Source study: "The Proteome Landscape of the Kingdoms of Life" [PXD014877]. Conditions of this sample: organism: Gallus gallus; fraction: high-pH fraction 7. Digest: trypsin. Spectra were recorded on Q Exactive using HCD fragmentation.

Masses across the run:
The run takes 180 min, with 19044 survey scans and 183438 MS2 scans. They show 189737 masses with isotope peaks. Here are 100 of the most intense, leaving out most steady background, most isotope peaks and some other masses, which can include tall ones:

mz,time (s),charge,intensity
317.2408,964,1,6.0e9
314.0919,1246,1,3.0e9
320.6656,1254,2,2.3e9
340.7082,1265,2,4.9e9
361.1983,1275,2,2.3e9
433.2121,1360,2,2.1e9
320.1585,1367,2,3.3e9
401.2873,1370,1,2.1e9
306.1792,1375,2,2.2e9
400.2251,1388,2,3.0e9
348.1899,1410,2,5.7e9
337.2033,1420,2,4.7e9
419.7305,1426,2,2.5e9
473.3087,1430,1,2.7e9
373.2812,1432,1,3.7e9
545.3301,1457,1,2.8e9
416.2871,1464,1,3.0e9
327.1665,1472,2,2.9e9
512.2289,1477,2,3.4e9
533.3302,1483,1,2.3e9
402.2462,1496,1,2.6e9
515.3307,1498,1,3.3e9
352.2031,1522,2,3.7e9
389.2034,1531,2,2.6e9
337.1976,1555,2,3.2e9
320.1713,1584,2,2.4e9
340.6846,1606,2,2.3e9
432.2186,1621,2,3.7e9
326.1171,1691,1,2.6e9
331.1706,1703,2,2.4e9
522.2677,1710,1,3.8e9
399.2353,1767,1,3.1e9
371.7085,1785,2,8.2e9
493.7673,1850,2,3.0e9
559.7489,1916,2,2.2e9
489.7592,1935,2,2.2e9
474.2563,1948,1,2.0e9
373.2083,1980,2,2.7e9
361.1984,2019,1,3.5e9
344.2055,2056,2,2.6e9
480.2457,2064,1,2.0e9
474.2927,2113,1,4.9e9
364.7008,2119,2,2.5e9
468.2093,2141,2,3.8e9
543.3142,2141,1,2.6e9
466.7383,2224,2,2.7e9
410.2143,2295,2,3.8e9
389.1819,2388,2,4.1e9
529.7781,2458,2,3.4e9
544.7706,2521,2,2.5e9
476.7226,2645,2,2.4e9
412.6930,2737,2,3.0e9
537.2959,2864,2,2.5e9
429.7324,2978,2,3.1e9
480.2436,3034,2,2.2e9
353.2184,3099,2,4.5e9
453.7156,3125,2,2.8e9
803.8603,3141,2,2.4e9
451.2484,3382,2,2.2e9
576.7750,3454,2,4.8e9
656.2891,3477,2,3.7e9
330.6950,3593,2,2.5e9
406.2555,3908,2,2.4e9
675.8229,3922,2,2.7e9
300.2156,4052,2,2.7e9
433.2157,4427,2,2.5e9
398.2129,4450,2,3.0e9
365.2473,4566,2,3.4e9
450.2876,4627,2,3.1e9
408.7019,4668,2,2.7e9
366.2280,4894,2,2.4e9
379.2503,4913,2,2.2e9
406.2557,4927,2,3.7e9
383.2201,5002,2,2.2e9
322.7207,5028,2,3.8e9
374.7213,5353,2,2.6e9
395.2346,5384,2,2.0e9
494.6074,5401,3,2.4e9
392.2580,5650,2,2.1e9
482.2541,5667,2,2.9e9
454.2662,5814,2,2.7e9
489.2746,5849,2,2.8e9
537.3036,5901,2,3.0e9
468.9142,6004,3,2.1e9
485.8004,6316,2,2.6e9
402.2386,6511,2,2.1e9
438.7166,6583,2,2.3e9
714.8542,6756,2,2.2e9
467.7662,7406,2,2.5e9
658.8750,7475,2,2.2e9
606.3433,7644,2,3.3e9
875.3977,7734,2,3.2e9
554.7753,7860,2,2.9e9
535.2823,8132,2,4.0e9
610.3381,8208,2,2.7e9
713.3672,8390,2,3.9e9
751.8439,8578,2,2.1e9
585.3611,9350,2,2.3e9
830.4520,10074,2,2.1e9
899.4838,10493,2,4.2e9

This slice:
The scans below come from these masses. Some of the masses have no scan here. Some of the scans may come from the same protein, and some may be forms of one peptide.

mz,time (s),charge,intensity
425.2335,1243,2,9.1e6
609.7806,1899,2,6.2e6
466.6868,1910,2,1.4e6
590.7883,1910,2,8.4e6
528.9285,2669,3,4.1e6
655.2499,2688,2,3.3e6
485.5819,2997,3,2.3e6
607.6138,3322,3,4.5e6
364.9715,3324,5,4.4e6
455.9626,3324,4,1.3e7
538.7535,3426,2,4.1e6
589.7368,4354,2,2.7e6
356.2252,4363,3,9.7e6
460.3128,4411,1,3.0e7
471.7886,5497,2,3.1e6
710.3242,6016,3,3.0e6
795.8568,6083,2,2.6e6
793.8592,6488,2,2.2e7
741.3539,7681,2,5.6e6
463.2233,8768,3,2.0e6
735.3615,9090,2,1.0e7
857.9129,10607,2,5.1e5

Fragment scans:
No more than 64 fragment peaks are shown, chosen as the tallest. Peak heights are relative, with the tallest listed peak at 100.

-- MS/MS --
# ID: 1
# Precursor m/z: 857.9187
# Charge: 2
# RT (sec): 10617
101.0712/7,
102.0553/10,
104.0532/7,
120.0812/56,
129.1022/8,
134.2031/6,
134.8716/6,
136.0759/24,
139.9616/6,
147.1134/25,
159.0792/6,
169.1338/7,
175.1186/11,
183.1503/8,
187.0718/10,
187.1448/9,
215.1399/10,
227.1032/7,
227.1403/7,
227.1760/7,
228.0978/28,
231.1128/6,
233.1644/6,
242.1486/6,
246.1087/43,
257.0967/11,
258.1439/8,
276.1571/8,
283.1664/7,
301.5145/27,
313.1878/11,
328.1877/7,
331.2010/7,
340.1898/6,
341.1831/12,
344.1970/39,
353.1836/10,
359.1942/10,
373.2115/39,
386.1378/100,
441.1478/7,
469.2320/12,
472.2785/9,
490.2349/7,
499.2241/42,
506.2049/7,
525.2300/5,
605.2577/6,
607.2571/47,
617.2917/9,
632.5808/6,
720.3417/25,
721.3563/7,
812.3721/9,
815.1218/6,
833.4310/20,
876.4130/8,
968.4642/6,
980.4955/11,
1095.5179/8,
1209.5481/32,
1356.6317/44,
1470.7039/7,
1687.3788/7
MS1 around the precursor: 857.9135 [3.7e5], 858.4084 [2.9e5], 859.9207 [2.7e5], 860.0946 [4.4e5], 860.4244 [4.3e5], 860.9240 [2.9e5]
Fragment matches: 147.1134 is y1 | 276.1571 is y2 | 506.2049 is y4 | 607.2571 is y5 | 720.3417 is y6 | 833.4310 is y7 | 980.4955 is y8 | 1209.5481 is y10 | 1356.6317 is y11 | 246.1087 is b3 | 359.1942 is b4 | 129.1022 is y1-H2O | 258.1439 is y2-H2O | 228.0978 is b3-H2O | 341.1831 is b4-H2O | 102.0553 is immonium E | 120.0812 is immonium F
Candidates, best first:
#1 SGTIFDNFLITDDEK - 90%
Protein: Calreticulin (Q6EE32)

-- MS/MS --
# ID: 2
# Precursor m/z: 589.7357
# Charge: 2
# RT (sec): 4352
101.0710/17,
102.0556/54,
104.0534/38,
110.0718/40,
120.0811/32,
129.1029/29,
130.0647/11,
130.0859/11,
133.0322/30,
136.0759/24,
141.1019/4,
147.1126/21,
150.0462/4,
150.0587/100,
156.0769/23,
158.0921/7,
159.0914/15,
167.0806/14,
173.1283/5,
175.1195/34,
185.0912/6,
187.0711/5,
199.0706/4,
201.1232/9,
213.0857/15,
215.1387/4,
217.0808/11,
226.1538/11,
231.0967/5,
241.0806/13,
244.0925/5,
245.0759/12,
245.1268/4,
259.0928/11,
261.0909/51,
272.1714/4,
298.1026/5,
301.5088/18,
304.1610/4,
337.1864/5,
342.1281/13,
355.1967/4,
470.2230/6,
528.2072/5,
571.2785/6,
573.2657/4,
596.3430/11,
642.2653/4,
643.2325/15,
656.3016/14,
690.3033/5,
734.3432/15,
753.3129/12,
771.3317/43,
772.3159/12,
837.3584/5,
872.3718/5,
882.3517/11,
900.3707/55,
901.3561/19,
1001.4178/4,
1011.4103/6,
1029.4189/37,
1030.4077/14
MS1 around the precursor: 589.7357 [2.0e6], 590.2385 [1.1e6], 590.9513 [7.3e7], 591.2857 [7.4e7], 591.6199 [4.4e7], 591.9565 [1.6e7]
Fragment matches: 150.0587 is y1 | 226.1538 is b2 | 355.1967 is b3 | 470.2230 is b4 | 656.3016 is b5 | 771.3317 is b6 | 900.3707 is b7 | 1029.4189 is b8 | 261.0909 is y2-H2O | 337.1864 is b3-H2O | 753.3129 is b6-H2O | 882.3517 is b7-H2O | 1011.4103 is b8-H2O | 872.3718 is a7 | 1001.4178 is a8 | 342.1281 is internal PED | 528.2072 is internal PEDW | 643.2325 is internal PEDWD | 102.0556 is immonium E | 104.0534 is immonium M | 159.0914 is immonium W
Candidates, best first:
#1 KPEDWDEEM - 99%
Protein: Calreticulin (Q6EE32)

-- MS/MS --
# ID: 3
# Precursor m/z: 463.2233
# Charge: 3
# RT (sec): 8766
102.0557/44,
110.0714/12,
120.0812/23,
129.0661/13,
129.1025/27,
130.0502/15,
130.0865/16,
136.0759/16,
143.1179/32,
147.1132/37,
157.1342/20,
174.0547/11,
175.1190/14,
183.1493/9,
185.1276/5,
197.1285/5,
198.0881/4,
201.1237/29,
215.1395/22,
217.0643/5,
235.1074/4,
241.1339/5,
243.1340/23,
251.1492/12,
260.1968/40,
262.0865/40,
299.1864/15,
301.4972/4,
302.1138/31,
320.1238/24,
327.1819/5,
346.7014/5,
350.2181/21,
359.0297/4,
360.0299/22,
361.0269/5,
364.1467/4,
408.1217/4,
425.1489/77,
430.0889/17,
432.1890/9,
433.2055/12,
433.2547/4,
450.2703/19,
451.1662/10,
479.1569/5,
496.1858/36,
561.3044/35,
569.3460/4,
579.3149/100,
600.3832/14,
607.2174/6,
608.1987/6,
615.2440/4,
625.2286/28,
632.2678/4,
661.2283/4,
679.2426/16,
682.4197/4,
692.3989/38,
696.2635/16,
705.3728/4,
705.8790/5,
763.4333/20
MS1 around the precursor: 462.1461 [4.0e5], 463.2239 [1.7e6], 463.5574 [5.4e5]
Fragment matches: no ion series assigned
Candidates, best first: none found

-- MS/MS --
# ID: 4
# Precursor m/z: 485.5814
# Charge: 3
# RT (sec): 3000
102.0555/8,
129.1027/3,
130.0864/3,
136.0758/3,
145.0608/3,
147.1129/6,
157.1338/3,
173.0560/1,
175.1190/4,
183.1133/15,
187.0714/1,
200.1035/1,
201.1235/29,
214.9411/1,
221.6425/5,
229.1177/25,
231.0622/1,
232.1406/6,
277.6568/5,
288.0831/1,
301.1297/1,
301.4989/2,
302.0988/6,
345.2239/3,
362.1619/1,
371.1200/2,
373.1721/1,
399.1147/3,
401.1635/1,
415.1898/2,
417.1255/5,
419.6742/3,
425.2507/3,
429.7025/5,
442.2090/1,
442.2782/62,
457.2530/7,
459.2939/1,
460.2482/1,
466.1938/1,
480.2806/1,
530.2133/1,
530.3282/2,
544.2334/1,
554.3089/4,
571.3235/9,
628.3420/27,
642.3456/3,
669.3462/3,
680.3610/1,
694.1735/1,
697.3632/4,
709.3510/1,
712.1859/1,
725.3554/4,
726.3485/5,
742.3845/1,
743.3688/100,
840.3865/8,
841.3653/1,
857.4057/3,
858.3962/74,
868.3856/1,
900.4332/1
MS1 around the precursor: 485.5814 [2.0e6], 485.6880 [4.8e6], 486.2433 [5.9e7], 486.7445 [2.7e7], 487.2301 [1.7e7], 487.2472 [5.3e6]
Fragment matches: no ion series assigned
Candidates, best first: no confident match

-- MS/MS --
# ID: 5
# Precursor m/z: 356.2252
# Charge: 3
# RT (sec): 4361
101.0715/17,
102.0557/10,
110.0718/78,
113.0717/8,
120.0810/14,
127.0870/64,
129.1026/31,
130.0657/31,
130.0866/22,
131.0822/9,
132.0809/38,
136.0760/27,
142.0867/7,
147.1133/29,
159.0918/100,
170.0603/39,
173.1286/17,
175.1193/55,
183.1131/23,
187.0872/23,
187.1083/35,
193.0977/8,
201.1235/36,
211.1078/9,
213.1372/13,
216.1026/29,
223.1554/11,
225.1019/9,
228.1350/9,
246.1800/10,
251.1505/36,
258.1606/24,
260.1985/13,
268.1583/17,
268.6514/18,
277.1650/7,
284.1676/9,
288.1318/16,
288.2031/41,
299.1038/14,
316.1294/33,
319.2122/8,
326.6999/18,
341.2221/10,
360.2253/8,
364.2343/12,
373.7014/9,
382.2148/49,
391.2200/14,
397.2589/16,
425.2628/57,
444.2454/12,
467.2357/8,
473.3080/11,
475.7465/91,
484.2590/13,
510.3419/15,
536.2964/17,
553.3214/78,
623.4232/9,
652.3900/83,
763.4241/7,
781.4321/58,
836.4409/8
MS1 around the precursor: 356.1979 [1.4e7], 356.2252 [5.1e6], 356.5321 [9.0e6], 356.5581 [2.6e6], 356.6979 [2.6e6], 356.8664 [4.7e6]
Fragment matches: 147.1133 is y1 | 260.1985 is y2 | 397.2589 is y3 | 510.3419 is y4 | 623.4232 is y5 | 444.2454 is b4 | 129.1026 is y1-H2O | 130.0866 is y1-NH3 | 326.6999 is b6-H2O 2+ | 110.0718 is immonium H
Candidates, best first:
#1 DTKVILHLK - 70%
#2 TLGITALHIK - 10%
Another sequence also explains some of the peaks.
Protein: Putative heat shock protein HSP 90-beta 4 (HSP90AB4P, Q58FF6, Homo sapiens), if the peptide is right
Apparently also in the isolation window: VWEVQHLR, 3+, precursor 356.20. Ions: 175.1193 is y1 | 288.2031 is y2 | 425.2628 is y3 | 553.3214 is y4 | 652.3900 is y5 | 781.4321 is y6

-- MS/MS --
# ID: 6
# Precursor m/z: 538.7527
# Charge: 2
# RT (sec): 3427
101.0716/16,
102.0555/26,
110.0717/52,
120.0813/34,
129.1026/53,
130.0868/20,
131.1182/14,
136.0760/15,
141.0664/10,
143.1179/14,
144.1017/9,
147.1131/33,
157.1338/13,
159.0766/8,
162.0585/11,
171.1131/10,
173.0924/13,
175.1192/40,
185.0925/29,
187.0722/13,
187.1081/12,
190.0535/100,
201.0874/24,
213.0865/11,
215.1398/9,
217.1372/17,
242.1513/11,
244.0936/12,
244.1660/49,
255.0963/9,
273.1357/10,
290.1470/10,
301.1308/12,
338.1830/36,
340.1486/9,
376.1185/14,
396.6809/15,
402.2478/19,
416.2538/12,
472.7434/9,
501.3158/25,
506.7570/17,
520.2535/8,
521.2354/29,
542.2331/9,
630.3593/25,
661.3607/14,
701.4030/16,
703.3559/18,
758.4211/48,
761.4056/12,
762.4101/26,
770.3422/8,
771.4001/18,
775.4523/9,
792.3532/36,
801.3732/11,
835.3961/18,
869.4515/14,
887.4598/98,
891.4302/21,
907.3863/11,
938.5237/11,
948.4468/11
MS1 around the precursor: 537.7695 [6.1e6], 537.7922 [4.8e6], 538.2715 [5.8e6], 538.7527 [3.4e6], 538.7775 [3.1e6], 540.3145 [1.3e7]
Fragment matches: 175.1192 is y1 | 402.2478 is y3 | 501.3158 is y4 | 630.3593 is y5 | 701.4030 is y6 | 758.4211 is y7 | 887.4598 is y8 | 190.0535 is b1 | 376.1185 is b3 | 869.4515 is y8-H2O | 255.0963 is b2-CH4SO | 162.0585 is a1 | 506.7570 is parent-CH4SO 2+ | 101.0716 is immonium Q | 102.0555 is immonium E
Candidates, best first:
#1 (ac)-M(ox)EGAEVQVR - 90%
Protein: ATPase WRNIP1 (WRNIP1, A0A8V0YDY1)

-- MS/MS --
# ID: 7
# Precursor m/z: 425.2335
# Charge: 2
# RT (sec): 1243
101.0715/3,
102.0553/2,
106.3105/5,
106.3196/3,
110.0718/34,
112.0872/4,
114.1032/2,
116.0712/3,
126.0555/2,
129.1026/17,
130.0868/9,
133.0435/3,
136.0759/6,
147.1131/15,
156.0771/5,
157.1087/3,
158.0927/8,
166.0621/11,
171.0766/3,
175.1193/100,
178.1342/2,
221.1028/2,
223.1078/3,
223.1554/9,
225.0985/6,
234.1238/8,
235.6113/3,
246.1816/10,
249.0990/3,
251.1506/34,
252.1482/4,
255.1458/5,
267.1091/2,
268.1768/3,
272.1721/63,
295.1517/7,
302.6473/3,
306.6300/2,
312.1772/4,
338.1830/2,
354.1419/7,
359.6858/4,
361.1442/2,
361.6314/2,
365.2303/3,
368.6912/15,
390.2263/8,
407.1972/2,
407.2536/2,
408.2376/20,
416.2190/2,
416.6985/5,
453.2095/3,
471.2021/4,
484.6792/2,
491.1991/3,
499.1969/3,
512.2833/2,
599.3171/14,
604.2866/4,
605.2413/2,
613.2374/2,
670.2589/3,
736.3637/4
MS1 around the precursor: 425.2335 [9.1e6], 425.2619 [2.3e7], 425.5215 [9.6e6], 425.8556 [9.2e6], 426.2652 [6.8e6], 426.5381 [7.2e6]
Fragment matches: 147.1131 is y1 | 246.1816 is y2 | 512.2833 is y4 | 599.3171 is y5 | 368.6912 is y6 2+ | 251.1506 is b2 | 338.1830 is b3 | 604.2866 is b5 | 302.6473 is b5 2+ | 129.1026 is y1-H2O | 130.0868 is y1-NH3 | 359.6858 is y6-H2O 2+ | 223.1554 is a2 | 354.1419 is internal SHE | 453.2095 is internal SHEV | 491.1991 is internal HSHE | 102.0553 is immonium E | 110.0718 is immonium H
Candidates, best first:
#1 LHSHEVK - 80%
Protein: Stromal cell derived factor 2 like 1 (SDF2L1, Q5ZIB0), if the peptide is right

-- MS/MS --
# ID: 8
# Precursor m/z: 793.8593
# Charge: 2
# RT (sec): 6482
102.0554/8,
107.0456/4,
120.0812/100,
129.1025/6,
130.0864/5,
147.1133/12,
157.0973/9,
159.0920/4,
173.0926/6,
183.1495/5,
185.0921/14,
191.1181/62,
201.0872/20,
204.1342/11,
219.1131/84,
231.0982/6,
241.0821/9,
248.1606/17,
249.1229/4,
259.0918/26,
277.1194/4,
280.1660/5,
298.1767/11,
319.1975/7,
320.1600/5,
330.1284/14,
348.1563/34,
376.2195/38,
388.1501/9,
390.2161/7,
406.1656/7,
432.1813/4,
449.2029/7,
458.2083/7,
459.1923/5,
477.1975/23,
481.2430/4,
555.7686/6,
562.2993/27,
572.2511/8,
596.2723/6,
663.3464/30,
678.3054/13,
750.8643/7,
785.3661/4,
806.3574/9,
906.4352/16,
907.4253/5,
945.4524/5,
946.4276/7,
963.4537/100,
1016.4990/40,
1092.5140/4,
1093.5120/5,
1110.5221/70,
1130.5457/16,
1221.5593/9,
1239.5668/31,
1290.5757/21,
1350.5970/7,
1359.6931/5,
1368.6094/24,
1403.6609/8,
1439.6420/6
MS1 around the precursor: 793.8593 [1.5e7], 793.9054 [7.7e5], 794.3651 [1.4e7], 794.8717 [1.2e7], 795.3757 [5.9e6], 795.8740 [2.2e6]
Fragment matches: 147.1133 is y1 | 248.1606 is y2 | 319.1975 is y3 | 376.2195 is y4 | 562.2993 is y5 | 663.3464 is y6 | 906.4352 is y8 | 963.4537 is y9 | 1110.5221 is y10 | 555.7686 is y10 2+ | 1239.5668 is y11 | 1368.6094 is y12 | 1439.6420 is y13 | 219.1131 is b2 | 348.1563 is b3 | 477.1975 is b4 | 129.1025 is y1-H2O | 130.0864 is y1-NH3 | 945.4524 is y9-H2O | 946.4276 is y9-NH3 | 1092.5140 is y10-H2O | 1221.5593 is y11-H2O | 1350.5970 is y12-H2O | 459.1923 is b4-H2O | 191.1181 is a2 | 320.1600 is a3 | 449.2029 is a4 | 173.0926 is internal AT | 201.0872 is internal AE | 231.0982 is internal ET | 241.0821 is internal EE-H2O | 249.1229 is internal EF-CO | 259.0918 is internal EE | 277.1194 is internal EF | 330.1284 is internal AEE | 102.0554 is immonium E | 120.0812 is immonium F | 159.0920 is immonium W | 1093.5120 is y10-H2O isotope
Candidates, best first:
#1 FAEEFGNETWGATK - 99%
Protein: Calreticulin (Q6EE32)

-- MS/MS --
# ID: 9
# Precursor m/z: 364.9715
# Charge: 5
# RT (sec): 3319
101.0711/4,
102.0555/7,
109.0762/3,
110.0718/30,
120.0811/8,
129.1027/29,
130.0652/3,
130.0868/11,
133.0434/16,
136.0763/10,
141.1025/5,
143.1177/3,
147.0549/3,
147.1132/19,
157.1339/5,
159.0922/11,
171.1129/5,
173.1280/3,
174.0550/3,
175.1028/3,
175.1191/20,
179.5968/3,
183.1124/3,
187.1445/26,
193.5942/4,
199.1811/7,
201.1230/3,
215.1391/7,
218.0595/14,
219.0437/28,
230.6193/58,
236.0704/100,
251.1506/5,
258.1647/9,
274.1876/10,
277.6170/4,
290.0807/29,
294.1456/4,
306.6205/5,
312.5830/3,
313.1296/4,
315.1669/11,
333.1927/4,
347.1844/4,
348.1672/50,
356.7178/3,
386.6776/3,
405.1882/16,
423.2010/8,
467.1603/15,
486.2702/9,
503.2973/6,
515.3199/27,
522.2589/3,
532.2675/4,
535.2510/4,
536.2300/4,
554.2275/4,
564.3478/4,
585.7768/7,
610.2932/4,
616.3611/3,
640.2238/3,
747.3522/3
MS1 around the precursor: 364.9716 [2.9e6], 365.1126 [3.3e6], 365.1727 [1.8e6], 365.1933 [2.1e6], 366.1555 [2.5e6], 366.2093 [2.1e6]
Fragment matches: 147.1132 is y1 | 333.1927 is y2 | 610.2932 is y4 | 747.3522 is y5 | 535.2510 is y8 2+ | 585.7768 is y9 2+ | 423.2010 is b4 | 129.1027 is y1-H2O | 130.0868 is y1-NH3 | 348.1672 is b3-H2O | 405.1882 is b4-H2O | 536.2300 is b5-H2O | 102.0555 is a1 | 201.1230 is a2 | 110.0718 is immonium H | 136.0763 is immonium Y | 159.0922 is immonium W
Candidates, best first:
#1 EVHGMPTANHHNYWK - 99%
Protein: Stromal cell derived factor 2 like 1 (SDF2L1, Q5ZIB0)

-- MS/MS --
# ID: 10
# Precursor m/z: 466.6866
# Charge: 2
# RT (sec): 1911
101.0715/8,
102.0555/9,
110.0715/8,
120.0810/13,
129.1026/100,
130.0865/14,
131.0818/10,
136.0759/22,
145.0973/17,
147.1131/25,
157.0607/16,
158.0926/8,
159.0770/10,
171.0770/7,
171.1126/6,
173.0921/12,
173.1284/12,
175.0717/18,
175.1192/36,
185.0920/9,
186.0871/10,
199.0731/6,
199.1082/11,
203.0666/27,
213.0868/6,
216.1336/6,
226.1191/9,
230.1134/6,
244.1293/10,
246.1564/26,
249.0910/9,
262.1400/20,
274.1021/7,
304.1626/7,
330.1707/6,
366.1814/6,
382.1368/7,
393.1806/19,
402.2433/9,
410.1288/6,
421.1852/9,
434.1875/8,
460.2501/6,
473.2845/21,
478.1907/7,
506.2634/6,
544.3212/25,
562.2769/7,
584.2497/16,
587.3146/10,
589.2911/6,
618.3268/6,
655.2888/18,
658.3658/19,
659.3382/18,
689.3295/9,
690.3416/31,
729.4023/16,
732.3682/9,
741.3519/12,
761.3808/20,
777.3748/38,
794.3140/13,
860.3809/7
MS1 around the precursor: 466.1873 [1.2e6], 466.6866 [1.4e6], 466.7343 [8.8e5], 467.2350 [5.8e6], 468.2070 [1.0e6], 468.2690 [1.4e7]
Fragment matches: 175.1192 is y1 | 421.1852 is y3 | 584.2497 is y4 | 655.2888 is y5 | 158.0926 is y1-NH3 | 213.0868 is b2-CH4SO | 249.0910 is a2 | 434.1875 is parent-CH4SO 2+ | 102.0555 is immonium E | 136.0759 is immonium Y
Candidates, best first:
#1 M(ox)EAYMDR with an M+1 precursor - 80%
Protein: Guanine nucleotide-binding protein subunit gamma (GNG4, A0A8V0Y3M1), if the peptide is right

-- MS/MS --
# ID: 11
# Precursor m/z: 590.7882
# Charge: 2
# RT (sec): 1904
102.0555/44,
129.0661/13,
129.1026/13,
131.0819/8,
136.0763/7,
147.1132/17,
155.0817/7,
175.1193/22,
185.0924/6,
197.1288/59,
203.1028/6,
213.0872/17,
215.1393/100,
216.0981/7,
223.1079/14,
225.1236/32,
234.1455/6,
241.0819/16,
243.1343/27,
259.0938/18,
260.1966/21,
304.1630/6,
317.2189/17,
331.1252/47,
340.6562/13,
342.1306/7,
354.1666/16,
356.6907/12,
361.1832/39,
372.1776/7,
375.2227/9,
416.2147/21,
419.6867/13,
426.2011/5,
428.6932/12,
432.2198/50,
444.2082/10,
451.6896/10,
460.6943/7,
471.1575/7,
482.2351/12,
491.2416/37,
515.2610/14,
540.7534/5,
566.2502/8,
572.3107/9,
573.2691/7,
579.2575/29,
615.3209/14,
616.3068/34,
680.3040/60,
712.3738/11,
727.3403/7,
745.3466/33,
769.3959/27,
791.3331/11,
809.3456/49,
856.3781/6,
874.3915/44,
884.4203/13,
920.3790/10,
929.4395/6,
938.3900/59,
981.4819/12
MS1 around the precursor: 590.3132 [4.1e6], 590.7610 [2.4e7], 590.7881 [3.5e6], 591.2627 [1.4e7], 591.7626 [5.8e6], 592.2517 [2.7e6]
Fragment matches: 175.1193 is y1 | 304.1630 is y2 | 361.1832 is y3 | 432.2198 is y4 | 579.2575 is y5 | 680.3040 is y6 | 340.6562 is y6 2+ | 809.3456 is y7 | 243.1343 is b2 | 515.2610 is y5-CH4SO | 616.3068 is y6-CH4SO | 745.3466 is y7-CH4SO | 791.3331 is y7-H2O | 225.1236 is b2-H2O | 102.0555 is a1 | 215.1393 is a2
Candidates, best first:
#1 ELKETM(ox)AGER with an M+1 precursor - 99%
Protein: Lamin-B2 (LMNB2, P14732)

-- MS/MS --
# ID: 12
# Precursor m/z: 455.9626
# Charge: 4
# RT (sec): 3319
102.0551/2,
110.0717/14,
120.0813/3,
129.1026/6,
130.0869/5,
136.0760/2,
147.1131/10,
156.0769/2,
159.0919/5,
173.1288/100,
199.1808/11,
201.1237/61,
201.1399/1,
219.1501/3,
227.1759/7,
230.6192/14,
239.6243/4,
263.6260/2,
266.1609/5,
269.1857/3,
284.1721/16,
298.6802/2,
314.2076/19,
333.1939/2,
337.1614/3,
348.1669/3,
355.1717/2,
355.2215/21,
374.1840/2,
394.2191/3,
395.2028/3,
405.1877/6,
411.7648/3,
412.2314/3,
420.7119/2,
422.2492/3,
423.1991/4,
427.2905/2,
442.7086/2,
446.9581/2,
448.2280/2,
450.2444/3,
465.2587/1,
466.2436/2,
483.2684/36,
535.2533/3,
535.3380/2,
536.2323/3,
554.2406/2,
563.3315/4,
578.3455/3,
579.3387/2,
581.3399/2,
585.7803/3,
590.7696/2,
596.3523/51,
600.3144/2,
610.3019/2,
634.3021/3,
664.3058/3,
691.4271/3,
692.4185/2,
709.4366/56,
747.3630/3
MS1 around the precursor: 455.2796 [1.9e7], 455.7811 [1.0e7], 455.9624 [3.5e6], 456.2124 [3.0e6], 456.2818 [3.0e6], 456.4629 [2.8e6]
Same neutral mass as scan 9, in a different charge state and at about the same time. The peaks in common include that scan's b4, y1, y2, y4, y5, y8 2+ and y9 2+.
Fragment matches: 147.1131 is y1 | 333.1939 is y2 | 610.3019 is y4 | 747.3630 is y5 | 374.1840 is y5 2+ | 442.7086 is y6 2+ | 535.2533 is y8 2+ | 585.7803 is y9 2+ | 634.3021 is y10 2+ | 423.1991 is b4 | 554.2406 is b5 | 129.1026 is y1-H2O | 130.0869 is y1-NH3 | 348.1669 is b3-H2O | 405.1877 is b4-H2O | 536.2323 is b5-H2O | 102.0551 is a1 | 201.1237 is a2 | 395.2028 is a4 | 110.0717 is immonium H | 136.0760 is immonium Y | 159.0919 is immonium W
Candidates, best first:
#1 EVHGMPTANHHNYWK - 99%
Protein: Stromal cell derived factor 2 like 1 (SDF2L1, Q5ZIB0)

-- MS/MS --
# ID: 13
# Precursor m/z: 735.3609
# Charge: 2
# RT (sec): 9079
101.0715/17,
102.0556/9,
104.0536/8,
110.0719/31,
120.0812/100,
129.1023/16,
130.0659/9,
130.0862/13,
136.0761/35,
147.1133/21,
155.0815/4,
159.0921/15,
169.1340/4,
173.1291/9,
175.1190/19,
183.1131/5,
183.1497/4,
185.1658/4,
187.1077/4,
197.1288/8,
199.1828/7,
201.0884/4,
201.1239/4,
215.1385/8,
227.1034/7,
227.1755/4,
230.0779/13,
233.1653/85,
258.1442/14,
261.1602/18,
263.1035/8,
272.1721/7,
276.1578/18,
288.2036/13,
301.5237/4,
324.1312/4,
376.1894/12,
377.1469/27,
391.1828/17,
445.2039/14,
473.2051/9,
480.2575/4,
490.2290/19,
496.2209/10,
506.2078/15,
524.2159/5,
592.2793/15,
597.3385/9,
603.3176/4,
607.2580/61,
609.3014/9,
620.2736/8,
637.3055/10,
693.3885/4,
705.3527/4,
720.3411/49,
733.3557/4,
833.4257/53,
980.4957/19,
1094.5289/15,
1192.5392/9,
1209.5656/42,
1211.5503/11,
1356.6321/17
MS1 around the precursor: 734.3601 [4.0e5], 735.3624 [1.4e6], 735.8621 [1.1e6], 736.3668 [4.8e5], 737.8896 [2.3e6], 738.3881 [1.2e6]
Against scan 1, the neutral mass is about 245.12 Da lighter. Shared peaks include scan 1's y2, y4, y5, y6, y7, y8, y10 and y11.
Fragment matches: 147.1133 is y1 | 276.1578 is y2 | 391.1828 is y3 | 506.2078 is y4 | 607.2580 is y5 | 720.3411 is y6 | 833.4257 is y7 | 980.4957 is y8 | 1094.5289 is y9 | 1209.5656 is y10 | 1356.6321 is y11 | 261.1602 is b2 | 376.1894 is b3 | 490.2290 is b4 | 637.3055 is b5 | 129.1023 is y1-H2O | 130.0862 is y1-NH3 | 258.1442 is y2-H2O | 1192.5392 is y10-NH3 | 473.2051 is b4-NH3 | 620.2736 is b5-NH3 | 733.3557 is b6-NH3 | 233.1653 is a2 | 609.3014 is a5 | 197.1288 is internal IT-H2O | 199.1828 is internal LI-CO | 215.1385 is internal IT | 227.1755 is internal LI | 230.0779 is internal DN | 263.1035 is internal FD | 377.1469 is internal FDN | 524.2159 is internal FDNF | 102.0556 is immonium E | 120.0812 is immonium F
Candidates, best first:
#1 IFDNFLITDDEK - 99%
Protein: Calreticulin (Q6EE32)

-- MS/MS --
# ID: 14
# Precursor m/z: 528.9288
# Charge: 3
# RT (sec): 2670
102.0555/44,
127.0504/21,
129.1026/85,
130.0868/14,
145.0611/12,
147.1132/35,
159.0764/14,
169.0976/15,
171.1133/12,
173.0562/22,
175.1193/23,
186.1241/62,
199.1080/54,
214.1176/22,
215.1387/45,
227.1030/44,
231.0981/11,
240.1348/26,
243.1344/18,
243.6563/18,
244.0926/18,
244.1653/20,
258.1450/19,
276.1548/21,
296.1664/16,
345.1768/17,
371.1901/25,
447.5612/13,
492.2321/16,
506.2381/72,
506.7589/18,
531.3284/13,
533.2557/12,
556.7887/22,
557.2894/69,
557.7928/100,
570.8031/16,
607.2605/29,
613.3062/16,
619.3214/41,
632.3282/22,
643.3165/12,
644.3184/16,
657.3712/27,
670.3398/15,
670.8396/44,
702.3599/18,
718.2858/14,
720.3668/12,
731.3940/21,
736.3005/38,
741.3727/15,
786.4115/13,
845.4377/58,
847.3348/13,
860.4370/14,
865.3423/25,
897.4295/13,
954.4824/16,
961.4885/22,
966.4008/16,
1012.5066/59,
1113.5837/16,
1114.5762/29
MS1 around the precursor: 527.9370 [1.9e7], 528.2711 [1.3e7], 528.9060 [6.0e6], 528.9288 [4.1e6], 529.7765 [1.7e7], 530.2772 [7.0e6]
Fragment matches: 175.1193 is y1 | 243.6563 is y4 2+ | 657.3712 is y7 | 786.4115 is y8 | 1012.5066 is y10 | 506.7589 is y10 2+ | 570.8031 is y11 2+ | 670.8396 is y13 2+ | 173.0562 is b2 | 244.0926 is b3 | 186.1241 is y3-H2O 2+ | 145.0611 is a2 | 102.0555 is immonium E
Candidates, best first:
#1 GDAAEKPEEGGGPTLR with an M+1 precursor - 99%
Protein: ATPase WRNIP1 (WRNIP1, A0A8V0YDY1)

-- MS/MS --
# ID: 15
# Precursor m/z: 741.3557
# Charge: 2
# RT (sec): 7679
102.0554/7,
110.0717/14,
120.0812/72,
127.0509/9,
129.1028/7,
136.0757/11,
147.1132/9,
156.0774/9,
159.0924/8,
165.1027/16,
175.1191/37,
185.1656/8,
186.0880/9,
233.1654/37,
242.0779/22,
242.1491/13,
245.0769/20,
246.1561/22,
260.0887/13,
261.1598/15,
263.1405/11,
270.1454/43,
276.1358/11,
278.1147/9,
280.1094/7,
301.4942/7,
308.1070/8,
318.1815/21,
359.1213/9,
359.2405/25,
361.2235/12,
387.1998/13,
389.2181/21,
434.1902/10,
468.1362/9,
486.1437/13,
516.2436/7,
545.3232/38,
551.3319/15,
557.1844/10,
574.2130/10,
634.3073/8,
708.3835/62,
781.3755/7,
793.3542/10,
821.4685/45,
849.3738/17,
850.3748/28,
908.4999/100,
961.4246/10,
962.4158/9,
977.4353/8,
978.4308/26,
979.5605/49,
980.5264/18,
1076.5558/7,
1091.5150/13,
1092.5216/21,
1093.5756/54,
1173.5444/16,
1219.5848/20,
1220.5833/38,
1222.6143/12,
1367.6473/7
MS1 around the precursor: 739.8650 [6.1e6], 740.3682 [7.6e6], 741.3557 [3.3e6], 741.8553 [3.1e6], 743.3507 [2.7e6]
Fragment matches: 175.1191 is y1 | 246.1561 is y2 | 359.2405 is y3 | 545.3232 is y4 | 708.3835 is y5 | 821.4685 is y6 | 908.4999 is y7 | 1093.5756 is y9 | 1222.6143 is y10 | 260.0887 is b3 | 574.2130 is b6 | 1076.5558 is y9-NH3 | 127.0509 is b2-H2O | 242.0779 is b3-H2O | 486.1437 is b5-NH3 | 557.1844 is b6-NH3 | 359.1213 is internal DEN | 102.0554 is immonium E | 136.0757 is immonium Y | 159.0924 is immonium W
Candidates, best first:
#1 GSDENASLYWLAR - 99%
Protein: ATPase WRNIP1 (WRNIP1, A0A8V0YDY1)

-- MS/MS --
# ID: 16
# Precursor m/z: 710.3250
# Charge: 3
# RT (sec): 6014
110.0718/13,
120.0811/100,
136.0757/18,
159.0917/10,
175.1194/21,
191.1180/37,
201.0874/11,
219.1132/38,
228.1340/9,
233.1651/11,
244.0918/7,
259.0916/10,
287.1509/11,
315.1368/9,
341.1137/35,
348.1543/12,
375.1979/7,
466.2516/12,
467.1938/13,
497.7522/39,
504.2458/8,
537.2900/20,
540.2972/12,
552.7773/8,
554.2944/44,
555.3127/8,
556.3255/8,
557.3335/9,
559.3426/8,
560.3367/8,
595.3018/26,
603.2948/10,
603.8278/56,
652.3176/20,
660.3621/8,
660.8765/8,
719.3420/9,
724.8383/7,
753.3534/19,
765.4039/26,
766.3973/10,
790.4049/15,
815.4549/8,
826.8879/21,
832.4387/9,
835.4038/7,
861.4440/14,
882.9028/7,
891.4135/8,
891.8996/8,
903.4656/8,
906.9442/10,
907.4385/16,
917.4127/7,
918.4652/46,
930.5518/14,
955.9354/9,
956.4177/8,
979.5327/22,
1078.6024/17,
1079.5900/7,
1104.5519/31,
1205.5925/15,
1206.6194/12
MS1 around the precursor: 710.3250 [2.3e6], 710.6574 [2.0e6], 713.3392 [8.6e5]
Relative to scan 8, the neutral mass is about 542.25 Da heavier. Recurring here: that scan's b2 and b3. Moved by the same mass: that scan's y2 to 790.4049 (y6 here), y3 to 861.4440 (y7 here), y4 to 918.4652 (y8 here), y5 to 1104.5519 (y9 here), y6 to 1205.5925 (y10 here).
Fragment matches: 175.1194 is y1 | 375.1979 is y3 | 504.2458 is y4 | 790.4049 is y6 | 861.4440 is y7 | 918.4652 is y8 | 1104.5519 is y9 | 552.7773 is y9 2+ | 1205.5925 is y10 | 603.2948 is y10 2+ | 724.8383 is y12 2+ | 753.3534 is y13 2+ | 826.8879 is y14 2+ | 891.4135 is y15 2+ | 955.9354 is y16 2+ | 219.1132 is b2 | 348.1543 is b3 | 882.9028 is y15-NH3 2+ | 191.1180 is a2 | 201.0874 is internal AE | 244.0918 is internal NE | 259.0916 is internal EE | 120.0811 is immonium F | 159.0917 is immonium W
Candidates, best first:
#1 FAEEFGNETWGATK(cam)EAER - 70%
Protein: Calreticulin (Q6EE32), if the peptide is right

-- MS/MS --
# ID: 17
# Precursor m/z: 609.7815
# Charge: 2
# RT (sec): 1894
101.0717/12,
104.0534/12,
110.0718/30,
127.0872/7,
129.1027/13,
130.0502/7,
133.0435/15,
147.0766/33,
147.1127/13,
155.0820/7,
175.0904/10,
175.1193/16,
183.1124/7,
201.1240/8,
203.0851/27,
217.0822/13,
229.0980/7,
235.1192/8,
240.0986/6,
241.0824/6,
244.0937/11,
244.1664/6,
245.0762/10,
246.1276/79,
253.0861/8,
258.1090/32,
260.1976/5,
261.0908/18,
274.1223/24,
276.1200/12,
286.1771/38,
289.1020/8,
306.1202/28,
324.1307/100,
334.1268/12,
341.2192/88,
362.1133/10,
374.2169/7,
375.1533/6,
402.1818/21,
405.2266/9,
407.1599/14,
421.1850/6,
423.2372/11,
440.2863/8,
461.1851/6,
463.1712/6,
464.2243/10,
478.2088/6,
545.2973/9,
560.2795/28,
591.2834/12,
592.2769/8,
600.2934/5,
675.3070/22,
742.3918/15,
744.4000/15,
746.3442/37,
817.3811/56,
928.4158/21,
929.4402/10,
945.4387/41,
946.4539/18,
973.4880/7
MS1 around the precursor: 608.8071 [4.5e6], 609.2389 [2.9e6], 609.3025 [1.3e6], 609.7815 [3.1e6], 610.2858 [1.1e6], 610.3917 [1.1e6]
Fragment matches: 175.1193 is y1 | 374.2169 is y3 | 560.2795 is y5 | 675.3070 is y6 | 746.3442 is y7 | 817.3811 is y8 | 945.4387 is y9 | 274.1223 is b2 | 402.1818 is b3 | 928.4158 is y9-NH3 | 133.0435 is a1 | 246.1276 is a2 | 244.0937 is internal ADG | 258.1090 is internal AAD | 101.0717 is immonium Q
Candidates, best first:
#1 C(cam)LQAADGEAQR - 99%
Protein: ATPase WRNIP1 (WRNIP1, A0A8V0YDY1)

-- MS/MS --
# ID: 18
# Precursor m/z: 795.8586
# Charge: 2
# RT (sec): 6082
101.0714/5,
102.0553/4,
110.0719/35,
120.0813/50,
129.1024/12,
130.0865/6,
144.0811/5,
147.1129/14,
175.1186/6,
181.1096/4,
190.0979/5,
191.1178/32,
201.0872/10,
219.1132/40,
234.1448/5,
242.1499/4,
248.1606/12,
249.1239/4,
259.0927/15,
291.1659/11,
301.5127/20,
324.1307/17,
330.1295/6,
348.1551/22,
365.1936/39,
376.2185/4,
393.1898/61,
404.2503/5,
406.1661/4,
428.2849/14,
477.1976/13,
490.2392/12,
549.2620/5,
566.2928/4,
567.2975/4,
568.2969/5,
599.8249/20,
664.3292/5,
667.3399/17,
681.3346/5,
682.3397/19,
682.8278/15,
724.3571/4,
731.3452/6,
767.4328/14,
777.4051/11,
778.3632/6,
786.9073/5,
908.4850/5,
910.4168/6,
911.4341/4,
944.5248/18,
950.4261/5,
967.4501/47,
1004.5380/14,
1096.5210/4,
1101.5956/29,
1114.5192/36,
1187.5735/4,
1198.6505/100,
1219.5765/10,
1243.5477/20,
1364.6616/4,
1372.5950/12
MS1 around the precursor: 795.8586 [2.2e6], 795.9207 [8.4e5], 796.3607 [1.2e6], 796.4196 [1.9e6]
Compared with scan 8, the neutral mass is about 4.00 Da heavier. The peaks in common include scan 8's b2, b3, b4, y1, y2 and y4. Shifted by that mass: scan 8's y5 to 566.2928, y6 to 667.3399, y8 to 910.4168, y9 to 967.4501, y10 to 1114.5192.
Fragment matches: 147.1129 is y1 | 248.1606 is y2 | 376.2185 is y4 | 566.2928 is y5 | 667.3399 is y6 | 910.4168 is y8 | 967.4501 is y9 | 1114.5192 is y10 | 1243.5477 is y11 | 1372.5950 is y12 | 219.1132 is b2 | 348.1551 is b3 | 477.1976 is b4 | 129.1024 is y1-H2O | 130.0865 is y1-NH3 | 549.2620 is y5-NH3 | 950.4261 is y9-NH3 | 191.1178 is a2 | 330.1295 is internal AEE | 102.0553 is immonium E | 120.0813 is immonium F
Candidates, best first:
#1 FAEEFGNETW(kyn)GATK - 90%
Protein: Calreticulin (Q6EE32)

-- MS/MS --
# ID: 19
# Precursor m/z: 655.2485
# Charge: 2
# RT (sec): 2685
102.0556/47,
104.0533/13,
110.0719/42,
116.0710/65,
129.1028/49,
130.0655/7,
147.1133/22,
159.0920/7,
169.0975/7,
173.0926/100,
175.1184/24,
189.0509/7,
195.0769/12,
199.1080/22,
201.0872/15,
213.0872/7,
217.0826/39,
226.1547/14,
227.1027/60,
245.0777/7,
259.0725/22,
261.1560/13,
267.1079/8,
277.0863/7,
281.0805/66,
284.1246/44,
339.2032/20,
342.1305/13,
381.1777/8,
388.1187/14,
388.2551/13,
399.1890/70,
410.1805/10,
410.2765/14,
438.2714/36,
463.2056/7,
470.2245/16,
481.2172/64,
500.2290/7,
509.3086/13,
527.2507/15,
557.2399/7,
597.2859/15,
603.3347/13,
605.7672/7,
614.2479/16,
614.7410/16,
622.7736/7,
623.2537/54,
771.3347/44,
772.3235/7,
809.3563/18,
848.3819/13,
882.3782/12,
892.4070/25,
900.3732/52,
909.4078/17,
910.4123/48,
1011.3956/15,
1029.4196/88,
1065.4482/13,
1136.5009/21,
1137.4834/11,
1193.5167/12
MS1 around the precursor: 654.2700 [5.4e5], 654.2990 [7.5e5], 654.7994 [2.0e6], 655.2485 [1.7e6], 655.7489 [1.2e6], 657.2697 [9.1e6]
Relative to scan 2, the neutral mass is about 131.03 Da heavier. Recurring here: that scan's b2, b4, b6, b7 and b8. Shifted by that mass: scan 2's y1 to 281.0805 (y2 here).
Fragment matches: 281.0805 is y2 | 226.1547 is b2 | 470.2245 is b4 | 771.3347 is b6 | 900.3732 is b7 | 1029.4196 is b8 | 217.0826 is y2-CH4SO | 623.2537 is parent-CH4SO 2+ | 342.1305 is internal PED | 102.0556 is immonium E | 104.0533 is immonium M | 159.0920 is immonium W
Candidates, best first:
#1 KPEDWDEEM(ox)D - 99%
Protein: Calreticulin (Q6EE32)

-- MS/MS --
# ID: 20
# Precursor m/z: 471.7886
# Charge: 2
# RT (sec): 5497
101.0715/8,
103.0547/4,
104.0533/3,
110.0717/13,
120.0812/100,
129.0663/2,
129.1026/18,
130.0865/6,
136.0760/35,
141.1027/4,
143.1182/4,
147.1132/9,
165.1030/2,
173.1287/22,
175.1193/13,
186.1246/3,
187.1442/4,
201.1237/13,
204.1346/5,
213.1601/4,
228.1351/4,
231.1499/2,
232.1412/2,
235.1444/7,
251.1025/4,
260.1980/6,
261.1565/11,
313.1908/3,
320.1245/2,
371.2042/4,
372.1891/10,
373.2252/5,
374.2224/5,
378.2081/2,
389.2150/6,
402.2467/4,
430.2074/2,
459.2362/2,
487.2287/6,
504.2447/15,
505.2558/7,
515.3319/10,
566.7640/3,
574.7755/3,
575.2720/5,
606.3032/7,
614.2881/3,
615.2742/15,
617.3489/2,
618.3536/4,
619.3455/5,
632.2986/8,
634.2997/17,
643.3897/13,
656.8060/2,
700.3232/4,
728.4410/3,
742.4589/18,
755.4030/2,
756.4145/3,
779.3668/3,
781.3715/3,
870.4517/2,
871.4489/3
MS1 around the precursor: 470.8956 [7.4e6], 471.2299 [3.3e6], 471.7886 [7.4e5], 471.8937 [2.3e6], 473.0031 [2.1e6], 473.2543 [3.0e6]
Fragment matches: no ion series assigned
Candidates, best first: none found
Seems to contain ions of: KWDGFFQDQGGK, 3+, precursor 471.56. Ions: 147.1132 is y1 | 204.1346 is y2 | 261.1565 is y3 | 389.2150 is y4 | 430.2074 is b3 | 487.2287 is b4 | 504.2447 is y5 | 632.2986 is y6 | 634.2997 is b5 | 779.3668 is y7 | 781.3715 is b6

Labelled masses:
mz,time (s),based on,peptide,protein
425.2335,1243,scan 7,LHSHEVK (uncertain),"SDF2L1, if the peptide is right"
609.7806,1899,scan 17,C(cam)LQAADGEAQR,WRNIP1
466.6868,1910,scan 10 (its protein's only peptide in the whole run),M(ox)EAYMDR with an M+1 precursor (uncertain),"GNG4, if the peptide is right (rests on one peptide)"
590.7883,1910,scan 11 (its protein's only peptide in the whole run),ELKETM(ox)AGER with an M+1 precursor,LMNB2 (rests on one peptide)
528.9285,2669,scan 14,GDAAEKPEEGGGPTLR with an M+1 precursor,WRNIP1
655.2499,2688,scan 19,KPEDWDEEM(ox)D,Calreticulin (Q6EE32)
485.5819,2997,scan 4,unknown,-
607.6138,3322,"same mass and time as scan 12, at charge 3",EVHGMPTANHHNYWK,SDF2L1
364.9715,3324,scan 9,EVHGMPTANHHNYWK,SDF2L1
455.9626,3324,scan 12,EVHGMPTANHHNYWK,SDF2L1
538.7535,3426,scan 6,(ac)-M(ox)EGAEVQVR,WRNIP1
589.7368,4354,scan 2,KPEDWDEEM,Calreticulin (Q6EE32)
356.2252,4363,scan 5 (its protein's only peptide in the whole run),DTKVILHLK (uncertain),"HSP90AB4P, if the peptide is right (rests on one peptide)"
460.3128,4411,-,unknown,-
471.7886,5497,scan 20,unknown,-
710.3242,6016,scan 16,FAEEFGNETWGATK(cam)EAER (uncertain),"Calreticulin (Q6EE32), if the peptide is right"
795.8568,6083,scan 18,FAEEFGNETW(kyn)GATK,Calreticulin (Q6EE32)
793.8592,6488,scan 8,FAEEFGNETWGATK,Calreticulin (Q6EE32)
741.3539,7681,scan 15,GSDENASLYWLAR,WRNIP1
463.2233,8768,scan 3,unknown,-
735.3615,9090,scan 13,IFDNFLITDDEK,Calreticulin (Q6EE32)
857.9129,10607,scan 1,SGTIFDNFLITDDEK,Calreticulin (Q6EE32)

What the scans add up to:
- Scans 1, 2, 8, 13, 18 and 19: 5 peptides of Calreticulin (Q6EE32). These scans cover residues 251-260 and 325-353 of its 404 residues. Scan 16 may belong here too.
- Scans 6, 14, 15 and 17: 4 peptides of ATPase WRNIP1 (WRNIP1, A0A8V0YDY1). These scans cover residues 1-9, 29-39, 95-110 and 418-430 of its 571 residues.